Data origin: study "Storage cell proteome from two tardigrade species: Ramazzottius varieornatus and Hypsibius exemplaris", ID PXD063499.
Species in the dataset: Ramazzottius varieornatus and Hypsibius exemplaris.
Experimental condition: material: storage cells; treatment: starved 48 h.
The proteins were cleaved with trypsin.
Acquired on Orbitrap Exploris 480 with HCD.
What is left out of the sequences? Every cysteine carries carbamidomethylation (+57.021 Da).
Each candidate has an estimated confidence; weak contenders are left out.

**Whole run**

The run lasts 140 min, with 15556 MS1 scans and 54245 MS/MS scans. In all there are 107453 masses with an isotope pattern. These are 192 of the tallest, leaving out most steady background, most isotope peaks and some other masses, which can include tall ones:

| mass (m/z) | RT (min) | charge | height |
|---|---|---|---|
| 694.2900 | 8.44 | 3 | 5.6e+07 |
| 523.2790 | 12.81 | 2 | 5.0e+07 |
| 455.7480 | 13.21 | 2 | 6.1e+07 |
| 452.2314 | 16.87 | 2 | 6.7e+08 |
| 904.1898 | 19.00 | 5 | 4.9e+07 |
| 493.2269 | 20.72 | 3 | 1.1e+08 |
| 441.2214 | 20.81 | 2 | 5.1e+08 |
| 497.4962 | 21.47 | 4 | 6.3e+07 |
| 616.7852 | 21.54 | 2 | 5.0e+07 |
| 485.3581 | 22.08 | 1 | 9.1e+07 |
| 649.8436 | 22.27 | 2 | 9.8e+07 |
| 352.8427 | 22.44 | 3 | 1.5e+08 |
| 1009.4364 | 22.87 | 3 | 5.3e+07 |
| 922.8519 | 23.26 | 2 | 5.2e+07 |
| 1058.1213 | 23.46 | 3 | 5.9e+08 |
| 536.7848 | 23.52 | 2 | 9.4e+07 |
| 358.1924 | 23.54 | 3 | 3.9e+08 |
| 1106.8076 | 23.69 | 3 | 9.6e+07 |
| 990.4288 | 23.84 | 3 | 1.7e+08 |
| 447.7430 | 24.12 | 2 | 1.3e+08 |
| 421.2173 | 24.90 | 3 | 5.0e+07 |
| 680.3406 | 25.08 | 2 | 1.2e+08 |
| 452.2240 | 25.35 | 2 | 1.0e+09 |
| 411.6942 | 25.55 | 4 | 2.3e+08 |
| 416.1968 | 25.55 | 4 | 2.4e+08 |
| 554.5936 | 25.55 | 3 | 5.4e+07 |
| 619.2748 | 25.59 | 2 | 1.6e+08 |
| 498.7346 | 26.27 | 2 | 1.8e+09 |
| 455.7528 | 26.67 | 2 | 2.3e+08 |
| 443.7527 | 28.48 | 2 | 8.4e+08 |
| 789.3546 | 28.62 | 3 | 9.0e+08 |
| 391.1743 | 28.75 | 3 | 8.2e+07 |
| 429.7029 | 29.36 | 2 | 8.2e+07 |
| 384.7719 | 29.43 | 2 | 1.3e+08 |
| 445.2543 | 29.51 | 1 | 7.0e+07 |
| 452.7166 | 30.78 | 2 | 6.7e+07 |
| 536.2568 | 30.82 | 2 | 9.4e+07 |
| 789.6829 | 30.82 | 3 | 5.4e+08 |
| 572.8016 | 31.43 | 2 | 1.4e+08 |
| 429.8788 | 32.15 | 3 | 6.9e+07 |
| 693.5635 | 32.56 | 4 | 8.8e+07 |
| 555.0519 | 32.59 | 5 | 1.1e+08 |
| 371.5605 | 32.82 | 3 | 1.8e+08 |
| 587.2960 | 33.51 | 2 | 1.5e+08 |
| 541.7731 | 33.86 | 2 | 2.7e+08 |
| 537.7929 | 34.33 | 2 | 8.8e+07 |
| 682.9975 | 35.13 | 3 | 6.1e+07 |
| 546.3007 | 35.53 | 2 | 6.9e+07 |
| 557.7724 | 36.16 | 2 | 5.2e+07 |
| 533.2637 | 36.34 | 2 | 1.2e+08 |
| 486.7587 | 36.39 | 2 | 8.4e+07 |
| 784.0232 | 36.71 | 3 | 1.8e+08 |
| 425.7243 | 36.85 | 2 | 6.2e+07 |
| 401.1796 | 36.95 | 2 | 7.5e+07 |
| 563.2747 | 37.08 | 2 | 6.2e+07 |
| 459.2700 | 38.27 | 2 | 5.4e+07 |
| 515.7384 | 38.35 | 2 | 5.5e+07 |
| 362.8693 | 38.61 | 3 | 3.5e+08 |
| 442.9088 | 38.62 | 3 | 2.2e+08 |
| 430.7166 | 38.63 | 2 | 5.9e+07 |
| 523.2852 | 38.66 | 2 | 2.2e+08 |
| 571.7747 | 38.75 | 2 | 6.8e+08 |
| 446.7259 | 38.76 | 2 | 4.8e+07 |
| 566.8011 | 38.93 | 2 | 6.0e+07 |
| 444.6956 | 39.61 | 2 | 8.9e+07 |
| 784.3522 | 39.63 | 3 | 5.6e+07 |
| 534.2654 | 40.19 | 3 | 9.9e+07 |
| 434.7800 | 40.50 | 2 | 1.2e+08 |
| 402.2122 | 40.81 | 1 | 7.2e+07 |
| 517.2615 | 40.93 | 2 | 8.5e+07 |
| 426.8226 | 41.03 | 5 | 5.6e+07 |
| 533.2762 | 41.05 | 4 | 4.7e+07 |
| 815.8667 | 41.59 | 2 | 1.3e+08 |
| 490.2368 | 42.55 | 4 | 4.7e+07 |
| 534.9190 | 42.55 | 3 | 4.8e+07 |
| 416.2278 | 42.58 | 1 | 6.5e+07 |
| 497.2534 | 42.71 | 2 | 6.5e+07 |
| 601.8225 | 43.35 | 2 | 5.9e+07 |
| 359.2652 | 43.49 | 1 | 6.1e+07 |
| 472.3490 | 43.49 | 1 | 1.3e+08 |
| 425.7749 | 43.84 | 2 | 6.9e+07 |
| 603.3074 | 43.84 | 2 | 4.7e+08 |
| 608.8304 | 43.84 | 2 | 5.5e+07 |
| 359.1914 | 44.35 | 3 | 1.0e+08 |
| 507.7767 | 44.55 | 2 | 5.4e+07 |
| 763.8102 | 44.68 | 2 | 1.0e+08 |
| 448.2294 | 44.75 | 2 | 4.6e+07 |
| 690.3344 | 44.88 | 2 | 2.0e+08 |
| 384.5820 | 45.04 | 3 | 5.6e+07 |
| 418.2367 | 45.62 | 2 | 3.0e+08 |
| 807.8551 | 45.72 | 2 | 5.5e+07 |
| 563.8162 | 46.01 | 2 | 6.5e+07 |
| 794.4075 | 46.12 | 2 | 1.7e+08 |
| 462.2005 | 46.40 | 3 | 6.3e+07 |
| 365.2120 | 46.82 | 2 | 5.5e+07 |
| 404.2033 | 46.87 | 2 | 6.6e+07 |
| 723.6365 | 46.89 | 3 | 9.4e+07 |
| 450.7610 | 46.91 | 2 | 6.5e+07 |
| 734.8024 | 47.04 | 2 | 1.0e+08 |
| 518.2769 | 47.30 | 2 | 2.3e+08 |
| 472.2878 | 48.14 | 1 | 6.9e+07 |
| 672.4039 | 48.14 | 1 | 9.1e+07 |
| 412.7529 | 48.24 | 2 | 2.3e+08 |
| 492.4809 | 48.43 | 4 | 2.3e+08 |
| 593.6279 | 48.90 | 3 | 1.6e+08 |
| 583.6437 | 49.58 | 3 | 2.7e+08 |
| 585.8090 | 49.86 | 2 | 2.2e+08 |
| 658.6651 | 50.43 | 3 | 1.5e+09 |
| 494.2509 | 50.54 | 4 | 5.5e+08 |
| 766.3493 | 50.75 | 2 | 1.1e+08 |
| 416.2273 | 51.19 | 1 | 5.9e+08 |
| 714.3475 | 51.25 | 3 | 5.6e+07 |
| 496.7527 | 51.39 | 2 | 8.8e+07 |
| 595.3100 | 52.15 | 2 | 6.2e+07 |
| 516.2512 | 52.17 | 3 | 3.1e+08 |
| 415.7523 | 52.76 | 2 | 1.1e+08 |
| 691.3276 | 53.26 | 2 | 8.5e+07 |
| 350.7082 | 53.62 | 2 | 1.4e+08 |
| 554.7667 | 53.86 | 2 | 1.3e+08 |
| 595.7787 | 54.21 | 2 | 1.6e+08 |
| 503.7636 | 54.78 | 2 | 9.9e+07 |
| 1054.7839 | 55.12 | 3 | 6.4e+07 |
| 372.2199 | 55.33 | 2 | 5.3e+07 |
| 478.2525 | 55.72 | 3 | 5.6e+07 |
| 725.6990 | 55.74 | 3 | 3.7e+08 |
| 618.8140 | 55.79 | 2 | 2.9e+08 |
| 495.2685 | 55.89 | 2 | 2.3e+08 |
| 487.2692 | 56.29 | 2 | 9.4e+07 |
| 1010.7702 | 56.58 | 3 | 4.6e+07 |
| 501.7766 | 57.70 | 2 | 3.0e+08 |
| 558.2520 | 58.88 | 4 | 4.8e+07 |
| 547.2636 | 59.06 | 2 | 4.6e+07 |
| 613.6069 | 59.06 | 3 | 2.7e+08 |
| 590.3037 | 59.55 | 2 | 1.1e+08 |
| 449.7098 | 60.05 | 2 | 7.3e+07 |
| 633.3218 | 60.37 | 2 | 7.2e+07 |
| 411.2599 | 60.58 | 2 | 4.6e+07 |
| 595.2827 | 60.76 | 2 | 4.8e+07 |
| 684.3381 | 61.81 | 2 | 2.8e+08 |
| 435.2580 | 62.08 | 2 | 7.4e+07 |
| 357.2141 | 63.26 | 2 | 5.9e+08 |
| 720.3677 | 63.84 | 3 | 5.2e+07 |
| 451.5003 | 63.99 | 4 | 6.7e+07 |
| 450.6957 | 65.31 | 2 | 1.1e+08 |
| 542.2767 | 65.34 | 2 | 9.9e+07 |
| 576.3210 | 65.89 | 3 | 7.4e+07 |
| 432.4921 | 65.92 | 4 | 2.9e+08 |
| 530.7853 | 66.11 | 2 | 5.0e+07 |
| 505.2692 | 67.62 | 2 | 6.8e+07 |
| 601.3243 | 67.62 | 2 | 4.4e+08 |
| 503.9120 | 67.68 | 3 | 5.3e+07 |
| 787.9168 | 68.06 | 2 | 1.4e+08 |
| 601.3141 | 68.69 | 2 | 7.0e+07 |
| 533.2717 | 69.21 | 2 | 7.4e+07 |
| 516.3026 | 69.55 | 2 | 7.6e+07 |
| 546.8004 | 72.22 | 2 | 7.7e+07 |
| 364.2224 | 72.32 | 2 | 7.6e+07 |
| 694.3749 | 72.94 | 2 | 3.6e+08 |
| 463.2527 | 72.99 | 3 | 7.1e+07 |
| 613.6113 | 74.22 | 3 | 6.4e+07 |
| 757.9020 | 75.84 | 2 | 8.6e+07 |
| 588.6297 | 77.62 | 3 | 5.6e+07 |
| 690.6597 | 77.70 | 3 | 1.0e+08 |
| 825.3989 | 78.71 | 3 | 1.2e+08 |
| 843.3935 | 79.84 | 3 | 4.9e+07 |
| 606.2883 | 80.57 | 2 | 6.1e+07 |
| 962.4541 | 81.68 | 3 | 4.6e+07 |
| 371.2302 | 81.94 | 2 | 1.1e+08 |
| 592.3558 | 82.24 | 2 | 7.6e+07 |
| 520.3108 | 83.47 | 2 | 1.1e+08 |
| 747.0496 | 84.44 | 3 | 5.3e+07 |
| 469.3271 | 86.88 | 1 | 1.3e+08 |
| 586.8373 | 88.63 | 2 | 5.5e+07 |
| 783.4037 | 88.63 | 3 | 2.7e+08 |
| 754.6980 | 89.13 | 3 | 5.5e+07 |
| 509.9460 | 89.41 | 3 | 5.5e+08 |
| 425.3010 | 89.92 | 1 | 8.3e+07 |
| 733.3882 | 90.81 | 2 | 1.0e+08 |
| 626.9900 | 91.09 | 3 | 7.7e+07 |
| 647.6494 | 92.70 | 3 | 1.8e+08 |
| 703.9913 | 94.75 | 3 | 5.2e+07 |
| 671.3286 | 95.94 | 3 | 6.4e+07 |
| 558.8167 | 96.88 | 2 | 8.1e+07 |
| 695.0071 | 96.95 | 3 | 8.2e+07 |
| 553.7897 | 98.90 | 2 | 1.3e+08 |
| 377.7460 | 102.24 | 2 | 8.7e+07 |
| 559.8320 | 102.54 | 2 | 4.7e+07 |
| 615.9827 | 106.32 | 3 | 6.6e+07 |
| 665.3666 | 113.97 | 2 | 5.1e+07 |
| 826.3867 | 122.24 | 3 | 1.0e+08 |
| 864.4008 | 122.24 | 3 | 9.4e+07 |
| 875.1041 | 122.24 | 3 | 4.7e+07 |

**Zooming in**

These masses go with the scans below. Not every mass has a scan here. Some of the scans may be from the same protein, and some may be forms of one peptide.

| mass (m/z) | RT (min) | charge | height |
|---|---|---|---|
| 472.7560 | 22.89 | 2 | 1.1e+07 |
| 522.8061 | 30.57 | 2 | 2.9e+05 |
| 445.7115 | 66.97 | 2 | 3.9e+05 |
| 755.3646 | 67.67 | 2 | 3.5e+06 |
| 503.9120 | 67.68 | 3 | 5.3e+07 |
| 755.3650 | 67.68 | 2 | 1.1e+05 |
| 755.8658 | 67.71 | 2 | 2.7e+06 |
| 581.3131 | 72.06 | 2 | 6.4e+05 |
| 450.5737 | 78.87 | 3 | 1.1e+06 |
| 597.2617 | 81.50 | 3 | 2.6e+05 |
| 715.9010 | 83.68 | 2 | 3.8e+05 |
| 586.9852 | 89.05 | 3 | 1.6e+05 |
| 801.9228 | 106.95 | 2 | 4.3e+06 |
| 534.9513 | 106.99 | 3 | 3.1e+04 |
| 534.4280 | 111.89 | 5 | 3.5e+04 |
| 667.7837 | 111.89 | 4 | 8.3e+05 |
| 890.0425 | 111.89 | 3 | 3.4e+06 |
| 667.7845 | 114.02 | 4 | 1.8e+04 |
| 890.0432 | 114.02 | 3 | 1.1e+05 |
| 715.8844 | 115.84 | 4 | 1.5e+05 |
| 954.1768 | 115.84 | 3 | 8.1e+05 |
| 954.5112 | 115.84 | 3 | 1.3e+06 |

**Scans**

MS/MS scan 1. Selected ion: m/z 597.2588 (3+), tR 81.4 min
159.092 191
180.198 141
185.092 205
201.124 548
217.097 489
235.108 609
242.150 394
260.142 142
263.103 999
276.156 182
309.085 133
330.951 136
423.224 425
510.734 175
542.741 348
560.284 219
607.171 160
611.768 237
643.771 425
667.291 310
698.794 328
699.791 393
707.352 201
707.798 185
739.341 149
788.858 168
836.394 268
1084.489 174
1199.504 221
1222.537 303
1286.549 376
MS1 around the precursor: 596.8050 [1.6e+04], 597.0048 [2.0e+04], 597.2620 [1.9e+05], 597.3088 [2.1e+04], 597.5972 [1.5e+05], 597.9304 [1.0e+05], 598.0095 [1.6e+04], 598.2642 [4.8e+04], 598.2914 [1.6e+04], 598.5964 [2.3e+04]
Candidates:
1) FDLQSDTM[Oxidation]EFHFEK, probable
Labelled peaks: b2 263.103; a2 235.108; y3 423.224; y10^2 643.771; int(LQ) 242.150; y10 1286.549; y8^2 542.741; y11-H2O^2 698.794; y10-CH4SO 1222.537; y6 836.394; y9 1199.504; y4 560.284; y5 707.352; y11^2 707.798; y2 276.156; y8 1084.489

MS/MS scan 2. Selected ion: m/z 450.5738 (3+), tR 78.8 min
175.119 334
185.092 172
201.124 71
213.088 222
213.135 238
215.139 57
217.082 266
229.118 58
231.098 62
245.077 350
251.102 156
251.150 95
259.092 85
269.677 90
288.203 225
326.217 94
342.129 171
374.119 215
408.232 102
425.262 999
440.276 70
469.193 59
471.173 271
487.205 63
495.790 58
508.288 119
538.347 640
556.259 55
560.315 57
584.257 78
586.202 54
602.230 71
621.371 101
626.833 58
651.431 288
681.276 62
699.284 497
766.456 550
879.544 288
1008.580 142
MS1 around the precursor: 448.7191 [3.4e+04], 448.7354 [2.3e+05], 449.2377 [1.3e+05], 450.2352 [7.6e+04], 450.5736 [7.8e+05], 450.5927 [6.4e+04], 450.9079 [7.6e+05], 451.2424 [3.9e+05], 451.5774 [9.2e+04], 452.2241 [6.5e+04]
Candidates:
1) PDEELDIIHLR, confident
Labelled peaks: y3 425.262; y4 538.347; y6 766.456; b6 699.284; int(DE) 245.077; y1 175.119; y5 651.431; y7 879.544; b4 471.173; int(DE-CO) 217.082; y3^2 213.135; y2 288.203; b2 213.088; int(DEE) 374.119; a2 185.092; b3 342.129; y8 1008.580; y3-NH3 408.232; int(IH) 251.150; y5^2 326.217; y4^2 269.677; int(EE) 259.092; b5 584.257; int(LD-CO) 201.124; y7^2 440.276; int(DEEL) 487.205; b6-H2O 681.276; int(EE-CO) 231.098; y10^2 626.833; int(LD) 229.118; y8-H2O^2 495.790; y9-H2O^2 560.315; a5 556.259

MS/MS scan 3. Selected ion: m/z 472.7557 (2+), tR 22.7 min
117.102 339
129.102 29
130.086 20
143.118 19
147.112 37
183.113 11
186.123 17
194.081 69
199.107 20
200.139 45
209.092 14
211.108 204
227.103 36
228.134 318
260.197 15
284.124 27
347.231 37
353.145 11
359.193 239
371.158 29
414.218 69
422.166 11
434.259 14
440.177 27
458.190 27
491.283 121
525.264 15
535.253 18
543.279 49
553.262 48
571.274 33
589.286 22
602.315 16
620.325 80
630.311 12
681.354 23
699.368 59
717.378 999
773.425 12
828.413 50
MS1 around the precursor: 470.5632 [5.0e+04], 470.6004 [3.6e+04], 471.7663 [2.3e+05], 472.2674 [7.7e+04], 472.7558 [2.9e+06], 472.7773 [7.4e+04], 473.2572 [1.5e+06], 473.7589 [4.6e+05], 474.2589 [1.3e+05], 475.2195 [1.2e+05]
Candidates:
1) VQPEGSSLK, confident
Labelled peaks: y7 717.378; b2 228.134; y7^2 359.193; b2-NH3 211.108; y5 491.283; y6 620.325; y8-H2O^2 414.218; y7-H2O 699.368; y8-NH3 828.413; a2 200.139; y1 147.112; y3 347.231; int(PE) 227.103; int(PEGSSL) 571.274; int(PEGS) 371.158; y1-H2O 129.102; int(PEGSS) 458.190; int(PEG) 284.124; int(PE-CO) 199.107; y1-NH3 130.086; y6-H2O 602.315; y2 260.197; y4 434.259; int(PE-H2O) 209.092

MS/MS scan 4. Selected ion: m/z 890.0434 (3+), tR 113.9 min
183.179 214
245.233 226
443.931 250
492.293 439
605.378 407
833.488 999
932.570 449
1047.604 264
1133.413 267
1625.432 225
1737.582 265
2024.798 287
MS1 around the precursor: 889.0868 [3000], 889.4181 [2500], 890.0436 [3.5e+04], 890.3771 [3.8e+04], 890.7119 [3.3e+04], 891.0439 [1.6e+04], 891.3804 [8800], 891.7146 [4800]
Candidates:
1) DSNDEDRDGEEDDEDVDILAFVR, probable
Labelled peaks: y7 833.488; y8 932.570; y4 492.293; y5 605.378; b10 1133.413; y9 1047.604

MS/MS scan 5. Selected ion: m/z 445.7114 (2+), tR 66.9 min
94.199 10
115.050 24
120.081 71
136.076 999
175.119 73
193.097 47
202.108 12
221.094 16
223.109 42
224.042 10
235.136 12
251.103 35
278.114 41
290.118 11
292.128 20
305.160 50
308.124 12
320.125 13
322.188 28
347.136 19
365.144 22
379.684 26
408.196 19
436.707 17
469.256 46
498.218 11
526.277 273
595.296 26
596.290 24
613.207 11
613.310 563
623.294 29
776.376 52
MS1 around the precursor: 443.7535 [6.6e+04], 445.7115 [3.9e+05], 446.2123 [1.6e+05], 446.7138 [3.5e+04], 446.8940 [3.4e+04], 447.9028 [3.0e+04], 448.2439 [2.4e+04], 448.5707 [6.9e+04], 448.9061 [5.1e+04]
Candidates:
1) GGYSGFFR, confident
Labelled peaks: imm Y 136.076; y5 613.310; y4 526.277; y1 175.119; imm F 120.081; y6 776.376; y2-NH3 305.160; int(GY-CO) 193.097; y3 469.256; int(YS-CO) 223.109; b3 278.114; int(YS) 251.103; y2 322.188; y5-H2O 595.296; y6-H2O^2 379.684; b2 115.050; b4 365.144; int(SGF) 292.128; b4-H2O 347.136; y7-H2O^2 408.196; parent-H2O^2 436.707; int(GY) 221.094; int(GYS) 308.124

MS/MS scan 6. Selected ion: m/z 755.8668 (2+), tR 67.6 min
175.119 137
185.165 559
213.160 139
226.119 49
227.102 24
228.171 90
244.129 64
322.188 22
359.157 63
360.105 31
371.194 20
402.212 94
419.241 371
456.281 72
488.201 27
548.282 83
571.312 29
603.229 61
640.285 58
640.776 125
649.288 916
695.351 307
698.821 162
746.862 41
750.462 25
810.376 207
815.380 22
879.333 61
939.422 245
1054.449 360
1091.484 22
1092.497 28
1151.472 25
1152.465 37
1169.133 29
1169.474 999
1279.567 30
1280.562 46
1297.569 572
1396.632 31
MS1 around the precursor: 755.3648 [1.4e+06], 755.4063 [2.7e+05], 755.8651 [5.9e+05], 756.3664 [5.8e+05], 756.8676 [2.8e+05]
Candidates:
1) LVKDDEDFEPFR via the M+1 peak, confident
Labelled peaks: y9 1169.474; y10^2 649.288; y10 1297.569; a2 185.165; y3 419.241; y8 1054.449; y5 695.351; y7 939.422; y6 810.376; y11^2 698.821; b2 213.160; y1 175.119; y10-NH3^2 640.776; y3-NH3 402.212; int(VK) 228.171; y4 548.282; b4 456.281; int(KD) 244.129; int(KDD) 359.157; y10-H2O^2 640.285; y10-H2O isotope 1280.562; y11 1396.632; int(DDE) 360.105; y10-H2O 1279.567; b5 571.312; b9 isotope 1092.497; int(KDDE) 488.201; y9-H2O 1151.472; int(EP) 227.102; y2 322.188; b9 1091.484; b7 815.380

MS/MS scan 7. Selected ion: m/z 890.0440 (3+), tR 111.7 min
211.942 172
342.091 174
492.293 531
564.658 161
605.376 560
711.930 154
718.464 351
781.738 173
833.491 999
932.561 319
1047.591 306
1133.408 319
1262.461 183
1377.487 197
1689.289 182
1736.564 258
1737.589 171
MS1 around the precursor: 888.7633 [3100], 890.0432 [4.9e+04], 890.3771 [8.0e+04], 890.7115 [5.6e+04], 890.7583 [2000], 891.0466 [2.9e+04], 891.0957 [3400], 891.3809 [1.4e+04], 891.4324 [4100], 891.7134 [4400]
Same precursor as scan 4, but 2 min earlier. Recurring here: scan 4's b10, y4, y5, y7, y8 and y9.
Candidates:
1) DSNDEDRDGEEDDEDVDILAFVR, probable
Labelled peaks: y7 833.491; y5 605.376; y4 492.293; y6 718.464; y8 932.561; b10 1133.408; y9 1047.591; b15 1736.564; b12 1377.487; b11 1262.461

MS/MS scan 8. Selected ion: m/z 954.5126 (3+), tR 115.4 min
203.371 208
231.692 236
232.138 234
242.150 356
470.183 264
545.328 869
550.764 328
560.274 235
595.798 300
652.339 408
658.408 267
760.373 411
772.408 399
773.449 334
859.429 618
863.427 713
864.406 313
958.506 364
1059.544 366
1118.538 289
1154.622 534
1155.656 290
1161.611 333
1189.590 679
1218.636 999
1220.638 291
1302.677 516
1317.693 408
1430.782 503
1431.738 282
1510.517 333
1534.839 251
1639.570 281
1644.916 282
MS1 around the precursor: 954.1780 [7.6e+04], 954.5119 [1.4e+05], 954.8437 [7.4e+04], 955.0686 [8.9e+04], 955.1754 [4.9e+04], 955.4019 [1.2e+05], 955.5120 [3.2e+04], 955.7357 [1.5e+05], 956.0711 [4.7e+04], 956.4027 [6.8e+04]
Candidates:
1) TSRIEFEPSAALQLVGGM[Oxidation]AIDLPSITK via the M+1 peak, probable
Labelled peaks: y12 1218.636; y5 545.328; b7 863.427; b11 1189.590; b12 1302.677; y14 1430.782; y13 1317.693; b14^2 772.408; int(LQ) 242.150; y7 773.449; y11 1161.611; b10-H2O^2 550.764; b10 1118.538; y6 658.408

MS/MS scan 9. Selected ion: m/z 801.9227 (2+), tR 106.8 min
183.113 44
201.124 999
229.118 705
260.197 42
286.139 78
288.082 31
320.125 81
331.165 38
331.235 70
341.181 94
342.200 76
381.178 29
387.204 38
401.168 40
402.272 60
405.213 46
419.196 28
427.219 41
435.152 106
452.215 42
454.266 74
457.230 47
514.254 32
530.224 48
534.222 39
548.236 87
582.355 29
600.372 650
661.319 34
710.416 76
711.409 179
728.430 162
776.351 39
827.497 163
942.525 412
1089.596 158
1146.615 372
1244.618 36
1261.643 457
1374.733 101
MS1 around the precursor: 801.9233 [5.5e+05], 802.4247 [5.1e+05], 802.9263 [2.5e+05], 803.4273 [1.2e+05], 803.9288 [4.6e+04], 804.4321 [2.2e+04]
Candidates:
1) DILDGFDVQPTAAIK, confident
Labelled peaks: a2 201.124; b2 229.118; y6 600.372; y12 1261.643; y9 942.525; y11 1146.615; y7-NH3 711.409; y8 827.497; y7 728.430; y10 1089.596; int(DGFD) 435.152; y13 1374.733; int(PTAA) 341.181; int(DGF) 320.125; int(LDG) 286.139; y7-H2O 710.416; b3 342.200; int(PTAAI) 454.266; y3 331.235; y4 402.272; b4 457.230; y2 260.197; b7 776.351; y12-NH3 1244.618; b6 661.319; b5 514.254; int(GFDV) 419.196

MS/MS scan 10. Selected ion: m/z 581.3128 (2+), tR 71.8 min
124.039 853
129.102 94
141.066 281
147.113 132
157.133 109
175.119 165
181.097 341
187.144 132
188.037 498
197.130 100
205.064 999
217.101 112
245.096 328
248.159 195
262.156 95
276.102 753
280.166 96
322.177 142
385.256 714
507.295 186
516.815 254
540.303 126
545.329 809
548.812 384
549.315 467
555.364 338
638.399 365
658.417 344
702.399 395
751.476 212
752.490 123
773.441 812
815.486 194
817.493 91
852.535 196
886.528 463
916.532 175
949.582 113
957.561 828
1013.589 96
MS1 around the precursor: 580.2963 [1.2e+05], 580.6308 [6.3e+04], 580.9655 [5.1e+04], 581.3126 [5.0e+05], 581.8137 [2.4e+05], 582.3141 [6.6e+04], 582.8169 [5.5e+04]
Candidates:
1) GM[Oxidation]AIDLPSITK, confident
Labelled peaks: b2 205.064; y9 957.561; y7 773.441; y5 545.329; b3 276.102; parent-CH4SO^2 549.315; y8 886.528; y6 658.417; b2-CH4SO 141.066; y2 248.159; y1 147.113; y1-H2O 129.102

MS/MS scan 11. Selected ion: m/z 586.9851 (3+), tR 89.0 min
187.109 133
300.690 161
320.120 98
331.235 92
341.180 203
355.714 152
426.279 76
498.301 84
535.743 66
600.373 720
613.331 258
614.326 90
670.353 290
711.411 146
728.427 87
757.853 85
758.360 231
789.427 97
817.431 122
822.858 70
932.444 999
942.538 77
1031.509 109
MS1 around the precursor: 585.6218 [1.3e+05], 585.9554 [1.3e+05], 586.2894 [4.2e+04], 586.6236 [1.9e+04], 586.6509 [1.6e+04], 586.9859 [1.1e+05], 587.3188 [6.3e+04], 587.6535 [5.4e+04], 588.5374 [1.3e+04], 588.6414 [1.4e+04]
Relative to scan 9, this peptide measures about 156.10 Da heavier. Recurring here: scan 9's y3, y6, y7 and y9. Shifted by that mass: that scan's b3 to 498.301 (b4 here), b4 to 613.331 (b5 here), b5 to 670.353 (b6 here), b6 to 817.431 (b7 here), b7 to 932.444 (b8 here).
Candidates:
1) RDILDGFDVQPTAAIK, confident
Labelled peaks: b8 932.444; y6 600.373; b6 670.353; b5 613.331; int(PTAA) 341.180; y6^2 300.690; y7-H2O^2 355.714; y7-NH3 711.411; b7 817.431; b9 1031.509; a7 789.427; y3 331.235; y7 728.427; b4 498.301; y9 942.538

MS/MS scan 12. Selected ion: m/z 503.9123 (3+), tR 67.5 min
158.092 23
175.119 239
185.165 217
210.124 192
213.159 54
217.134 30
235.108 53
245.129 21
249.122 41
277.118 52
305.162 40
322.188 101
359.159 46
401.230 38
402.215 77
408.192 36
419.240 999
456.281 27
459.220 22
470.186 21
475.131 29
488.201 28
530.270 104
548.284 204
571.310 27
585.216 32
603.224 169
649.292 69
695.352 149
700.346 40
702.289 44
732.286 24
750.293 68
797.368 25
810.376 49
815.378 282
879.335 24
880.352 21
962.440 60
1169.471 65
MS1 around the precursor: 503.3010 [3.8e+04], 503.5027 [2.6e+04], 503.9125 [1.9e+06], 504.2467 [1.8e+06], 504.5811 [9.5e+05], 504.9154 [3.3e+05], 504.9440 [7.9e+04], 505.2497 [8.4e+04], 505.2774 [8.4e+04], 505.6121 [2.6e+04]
Candidates:
1) LVKDDEDFEPFR, confident
Labelled peaks: y3 419.240; b7 815.378; y1 175.119; a2 185.165; y4 548.284; y3^2 210.124; y5 695.352; y4-H2O 530.270; y2 322.188; y3-NH3 402.215; y10^2 649.292; y9 1169.471; b8 962.440; b2 213.159; int(FE) 277.118; y6 810.376; int(KDD) 359.159; int(FE-CO) 249.122; b6 700.346; y2-NH3 305.162; y3-H2O 401.230; b7^2 408.192; int(PF-CO) 217.134; int(DDED) 475.131; int(KDDE) 488.201; b5 571.310; b4 456.281; b7-H2O 797.368; y1-NH3 158.092; int(PF) 245.129

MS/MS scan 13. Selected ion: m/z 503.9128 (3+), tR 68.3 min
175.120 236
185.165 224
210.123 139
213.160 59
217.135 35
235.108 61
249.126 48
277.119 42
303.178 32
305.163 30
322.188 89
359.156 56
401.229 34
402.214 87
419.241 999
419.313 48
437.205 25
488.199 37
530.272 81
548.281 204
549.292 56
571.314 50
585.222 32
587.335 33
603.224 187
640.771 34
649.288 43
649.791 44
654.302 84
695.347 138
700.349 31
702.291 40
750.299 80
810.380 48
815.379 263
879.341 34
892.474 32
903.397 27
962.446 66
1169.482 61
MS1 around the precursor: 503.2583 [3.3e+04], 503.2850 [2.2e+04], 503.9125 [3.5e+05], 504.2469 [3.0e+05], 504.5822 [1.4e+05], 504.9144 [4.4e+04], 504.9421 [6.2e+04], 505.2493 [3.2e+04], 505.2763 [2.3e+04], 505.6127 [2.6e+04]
Same precursor as scan 12. Recurring here: scan 12's y2, y3, y3^2, y4, y5, y6, y9 and y10^2.
Candidates:
1) LVKDDEDFEPFR, confident
Labelled peaks: y3 419.241; b7 815.379; y1 175.120; a2 185.165; y4 548.281; y3^2 210.123; y5 695.347; y2 322.188; y3-NH3 402.214; y4-H2O 530.272; b8 962.446; y9 1169.482; b2 213.160; int(KDD) 359.156; b5 571.314; int(FE-CO) 249.126; y6 810.380; y10^2 isotope 649.791; y10^2 649.288; int(FE) 277.119; int(KDDE) 488.199; y3-H2O 401.229; y10-NH3^2 640.771; b6 700.349; y2-NH3 305.163

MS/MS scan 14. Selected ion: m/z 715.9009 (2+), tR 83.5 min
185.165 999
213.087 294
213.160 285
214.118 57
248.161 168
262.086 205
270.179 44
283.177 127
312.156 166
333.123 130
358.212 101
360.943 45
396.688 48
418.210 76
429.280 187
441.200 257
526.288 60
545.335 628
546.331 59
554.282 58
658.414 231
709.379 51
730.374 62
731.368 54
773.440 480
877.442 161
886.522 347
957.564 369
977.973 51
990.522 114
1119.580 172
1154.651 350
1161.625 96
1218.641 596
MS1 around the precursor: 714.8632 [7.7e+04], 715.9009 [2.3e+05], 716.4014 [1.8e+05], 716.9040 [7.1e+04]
Compared with scan 10, this peptide measures about 269.18 Da heavier. Shared peaks include that scan's y2, y5, y6, y7, y8 and y9.
Candidates:
1) LVGGM[Oxidation]AIDLPSITK, confident
Labelled peaks: a2 185.165; y5 545.335; y12 1218.641; y7 773.440; y9 957.564; y8 886.522; b2 213.160; y6 658.414; int(GGM[Oxidation]) 262.086; y2 248.161; int(GGM[Oxidation]A) 333.123; y11 1161.625; int(VGG) 214.118; b3 270.179

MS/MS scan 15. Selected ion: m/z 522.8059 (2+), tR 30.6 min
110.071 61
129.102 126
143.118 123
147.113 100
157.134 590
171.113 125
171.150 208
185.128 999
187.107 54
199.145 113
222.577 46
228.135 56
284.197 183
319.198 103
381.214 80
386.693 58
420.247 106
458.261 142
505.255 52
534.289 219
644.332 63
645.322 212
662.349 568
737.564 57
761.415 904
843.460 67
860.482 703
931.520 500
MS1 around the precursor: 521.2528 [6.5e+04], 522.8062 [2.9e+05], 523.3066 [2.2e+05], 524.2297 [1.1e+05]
Candidates:
1) IAVVQNTTAK, confident
Labelled peaks: b2 185.128; y7 761.415; y8 860.482; a2 157.134; y6 662.349; y9 931.520; y5 534.289; y6-NH3 645.322; int(VV-CO) 171.150; b3 284.197; y1-H2O 129.102; int(AV) 171.113; int(AV-CO) 143.118; int(VV) 199.145; y4 420.247; y3 319.198; y1 147.113; y7^2 381.214; y8-NH3 843.460; y6-H2O 644.332; int(VQ) 228.135

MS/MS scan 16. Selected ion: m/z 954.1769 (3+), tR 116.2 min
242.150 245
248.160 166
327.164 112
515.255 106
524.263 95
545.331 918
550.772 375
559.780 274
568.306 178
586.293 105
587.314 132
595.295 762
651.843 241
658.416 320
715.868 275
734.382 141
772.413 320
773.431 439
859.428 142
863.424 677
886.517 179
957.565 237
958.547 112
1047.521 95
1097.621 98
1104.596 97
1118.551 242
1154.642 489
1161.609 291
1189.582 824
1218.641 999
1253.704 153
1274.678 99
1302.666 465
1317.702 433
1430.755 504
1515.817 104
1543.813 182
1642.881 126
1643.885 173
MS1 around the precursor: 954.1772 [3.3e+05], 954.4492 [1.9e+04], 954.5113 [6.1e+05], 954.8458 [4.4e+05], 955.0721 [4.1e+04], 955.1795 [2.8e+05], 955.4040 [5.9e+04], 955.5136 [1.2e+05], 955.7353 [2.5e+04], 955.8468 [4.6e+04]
Relative to scan 14, this peptide measures about 1429.72 Da heavier. Recurring here: scan 14's y2, y5, y6, y7, y8, y9, y11 and y12. Shifted by that mass: scan 14's b2 to 1642.881 (b15 here).
Candidates:
1) TSRIEFEPSAALQLVGGM[Oxidation]AIDLPSITK, confident
Labelled peaks: y12 1218.641; y5 545.331; b11 1189.582; b11^2 595.295; b7 863.424; parent^2 1430.755; y12-CH4SO 1154.642; b12 1302.666; y7 773.431; y13 1317.702; b10-H2O^2 550.772; b14^2 772.413; y6 658.416; y11 1161.609; b13^2 715.868; b10^2 559.780; int(LQ) 242.150; b10 1118.551; b12^2 651.843; y9 957.565; b14 1543.813; y8 886.517; int(PSAALQ) 568.306; b15 isotope 1643.885; y2 248.160; y13-CH4SO 1253.704; b6 734.382; b5 587.314; b15 1642.881; int(PSAA) 327.164; b9-H2O^2 515.255; b11-H2O^2 586.293; a14 1515.817; a12 1274.678; y11-CH4SO 1097.621; y10 1104.596; b9^2 524.263; b9 1047.521

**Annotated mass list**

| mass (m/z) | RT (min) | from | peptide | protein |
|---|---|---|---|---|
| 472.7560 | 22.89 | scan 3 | VQPEGSSLK | Vitellogenin domain-containing protein (A0A1D1UL60) |
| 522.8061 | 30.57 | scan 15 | IAVVQNTTAK | Vitellogenin domain-containing protein (A0A1D1UL60) |
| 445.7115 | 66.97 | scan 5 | GGYSGFFR | Vitellogenin domain-containing protein (A0A1D1UL60) |
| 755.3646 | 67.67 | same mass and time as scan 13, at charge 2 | LVKDDEDFEPFR | Vitellogenin domain-containing protein (A0A1D1UL60) |
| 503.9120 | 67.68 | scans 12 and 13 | LVKDDEDFEPFR | Vitellogenin domain-containing protein (A0A1D1UL60) |
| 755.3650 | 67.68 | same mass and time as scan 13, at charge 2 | LVKDDEDFEPFR | Vitellogenin domain-containing protein (A0A1D1UL60) |
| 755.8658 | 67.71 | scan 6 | LVKDDEDFEPFR via the M+1 peak | Vitellogenin domain-containing protein (A0A1D1UL60) |
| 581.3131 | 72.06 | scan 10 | GM[Oxidation]AIDLPSITK | Vitellogenin domain-containing protein (A0A1D1UL60) |
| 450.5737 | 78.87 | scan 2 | PDEELDIIHLR | Vitellogenin domain-containing protein (A0A1D1UL60) |
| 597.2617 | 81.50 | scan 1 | FDLQSDTM[Oxidation]EFHFEK | Vitellogenin domain-containing protein (A0A1D1UL60) |
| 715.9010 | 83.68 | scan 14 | LVGGM[Oxidation]AIDLPSITK | Vitellogenin domain-containing protein (A0A1D1UL60) |
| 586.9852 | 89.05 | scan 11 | RDILDGFDVQPTAAIK | Vitellogenin domain-containing protein (A0A1D1UL60) |
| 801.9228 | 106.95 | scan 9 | DILDGFDVQPTAAIK | Vitellogenin domain-containing protein (A0A1D1UL60) |
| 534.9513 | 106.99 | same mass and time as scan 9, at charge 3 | DILDGFDVQPTAAIK | Vitellogenin domain-containing protein (A0A1D1UL60) |
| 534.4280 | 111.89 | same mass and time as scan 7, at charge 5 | DSNDEDRDGEEDDEDVDILAFVR | Vitellogenin domain-containing protein (A0A1D1UL60) |
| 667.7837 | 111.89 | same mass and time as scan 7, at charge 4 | DSNDEDRDGEEDDEDVDILAFVR | Vitellogenin domain-containing protein (A0A1D1UL60) |
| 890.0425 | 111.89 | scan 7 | DSNDEDRDGEEDDEDVDILAFVR | Vitellogenin domain-containing protein (A0A1D1UL60) |
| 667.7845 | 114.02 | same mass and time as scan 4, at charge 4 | DSNDEDRDGEEDDEDVDILAFVR | Vitellogenin domain-containing protein (A0A1D1UL60) |
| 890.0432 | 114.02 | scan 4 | DSNDEDRDGEEDDEDVDILAFVR | Vitellogenin domain-containing protein (A0A1D1UL60) |
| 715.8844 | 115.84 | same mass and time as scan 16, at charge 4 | TSRIEFEPSAALQLVGGM[Oxidation]AIDLPSITK | Vitellogenin domain-containing protein (A0A1D1UL60) |
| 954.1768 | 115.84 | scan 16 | TSRIEFEPSAALQLVGGM[Oxidation]AIDLPSITK | Vitellogenin domain-containing protein (A0A1D1UL60) |
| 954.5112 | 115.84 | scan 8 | TSRIEFEPSAALQLVGGM[Oxidation]AIDLPSITK via the M+1 peak | Vitellogenin domain-containing protein (A0A1D1UL60) |

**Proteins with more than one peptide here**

- Scans 1, 2, 3, 4, 5, 6, 7, 8, 9, 10, 11, 12, 13, 14, 15 and 16: 12 peptides of Vitellogenin domain-containing protein (RvY_01091-1, A0A1D1UL60). These scans cover residues 1148-1170, 1201-1223, 1254-1299, 1308-1332 and 1337-1348 of its 3233 residues.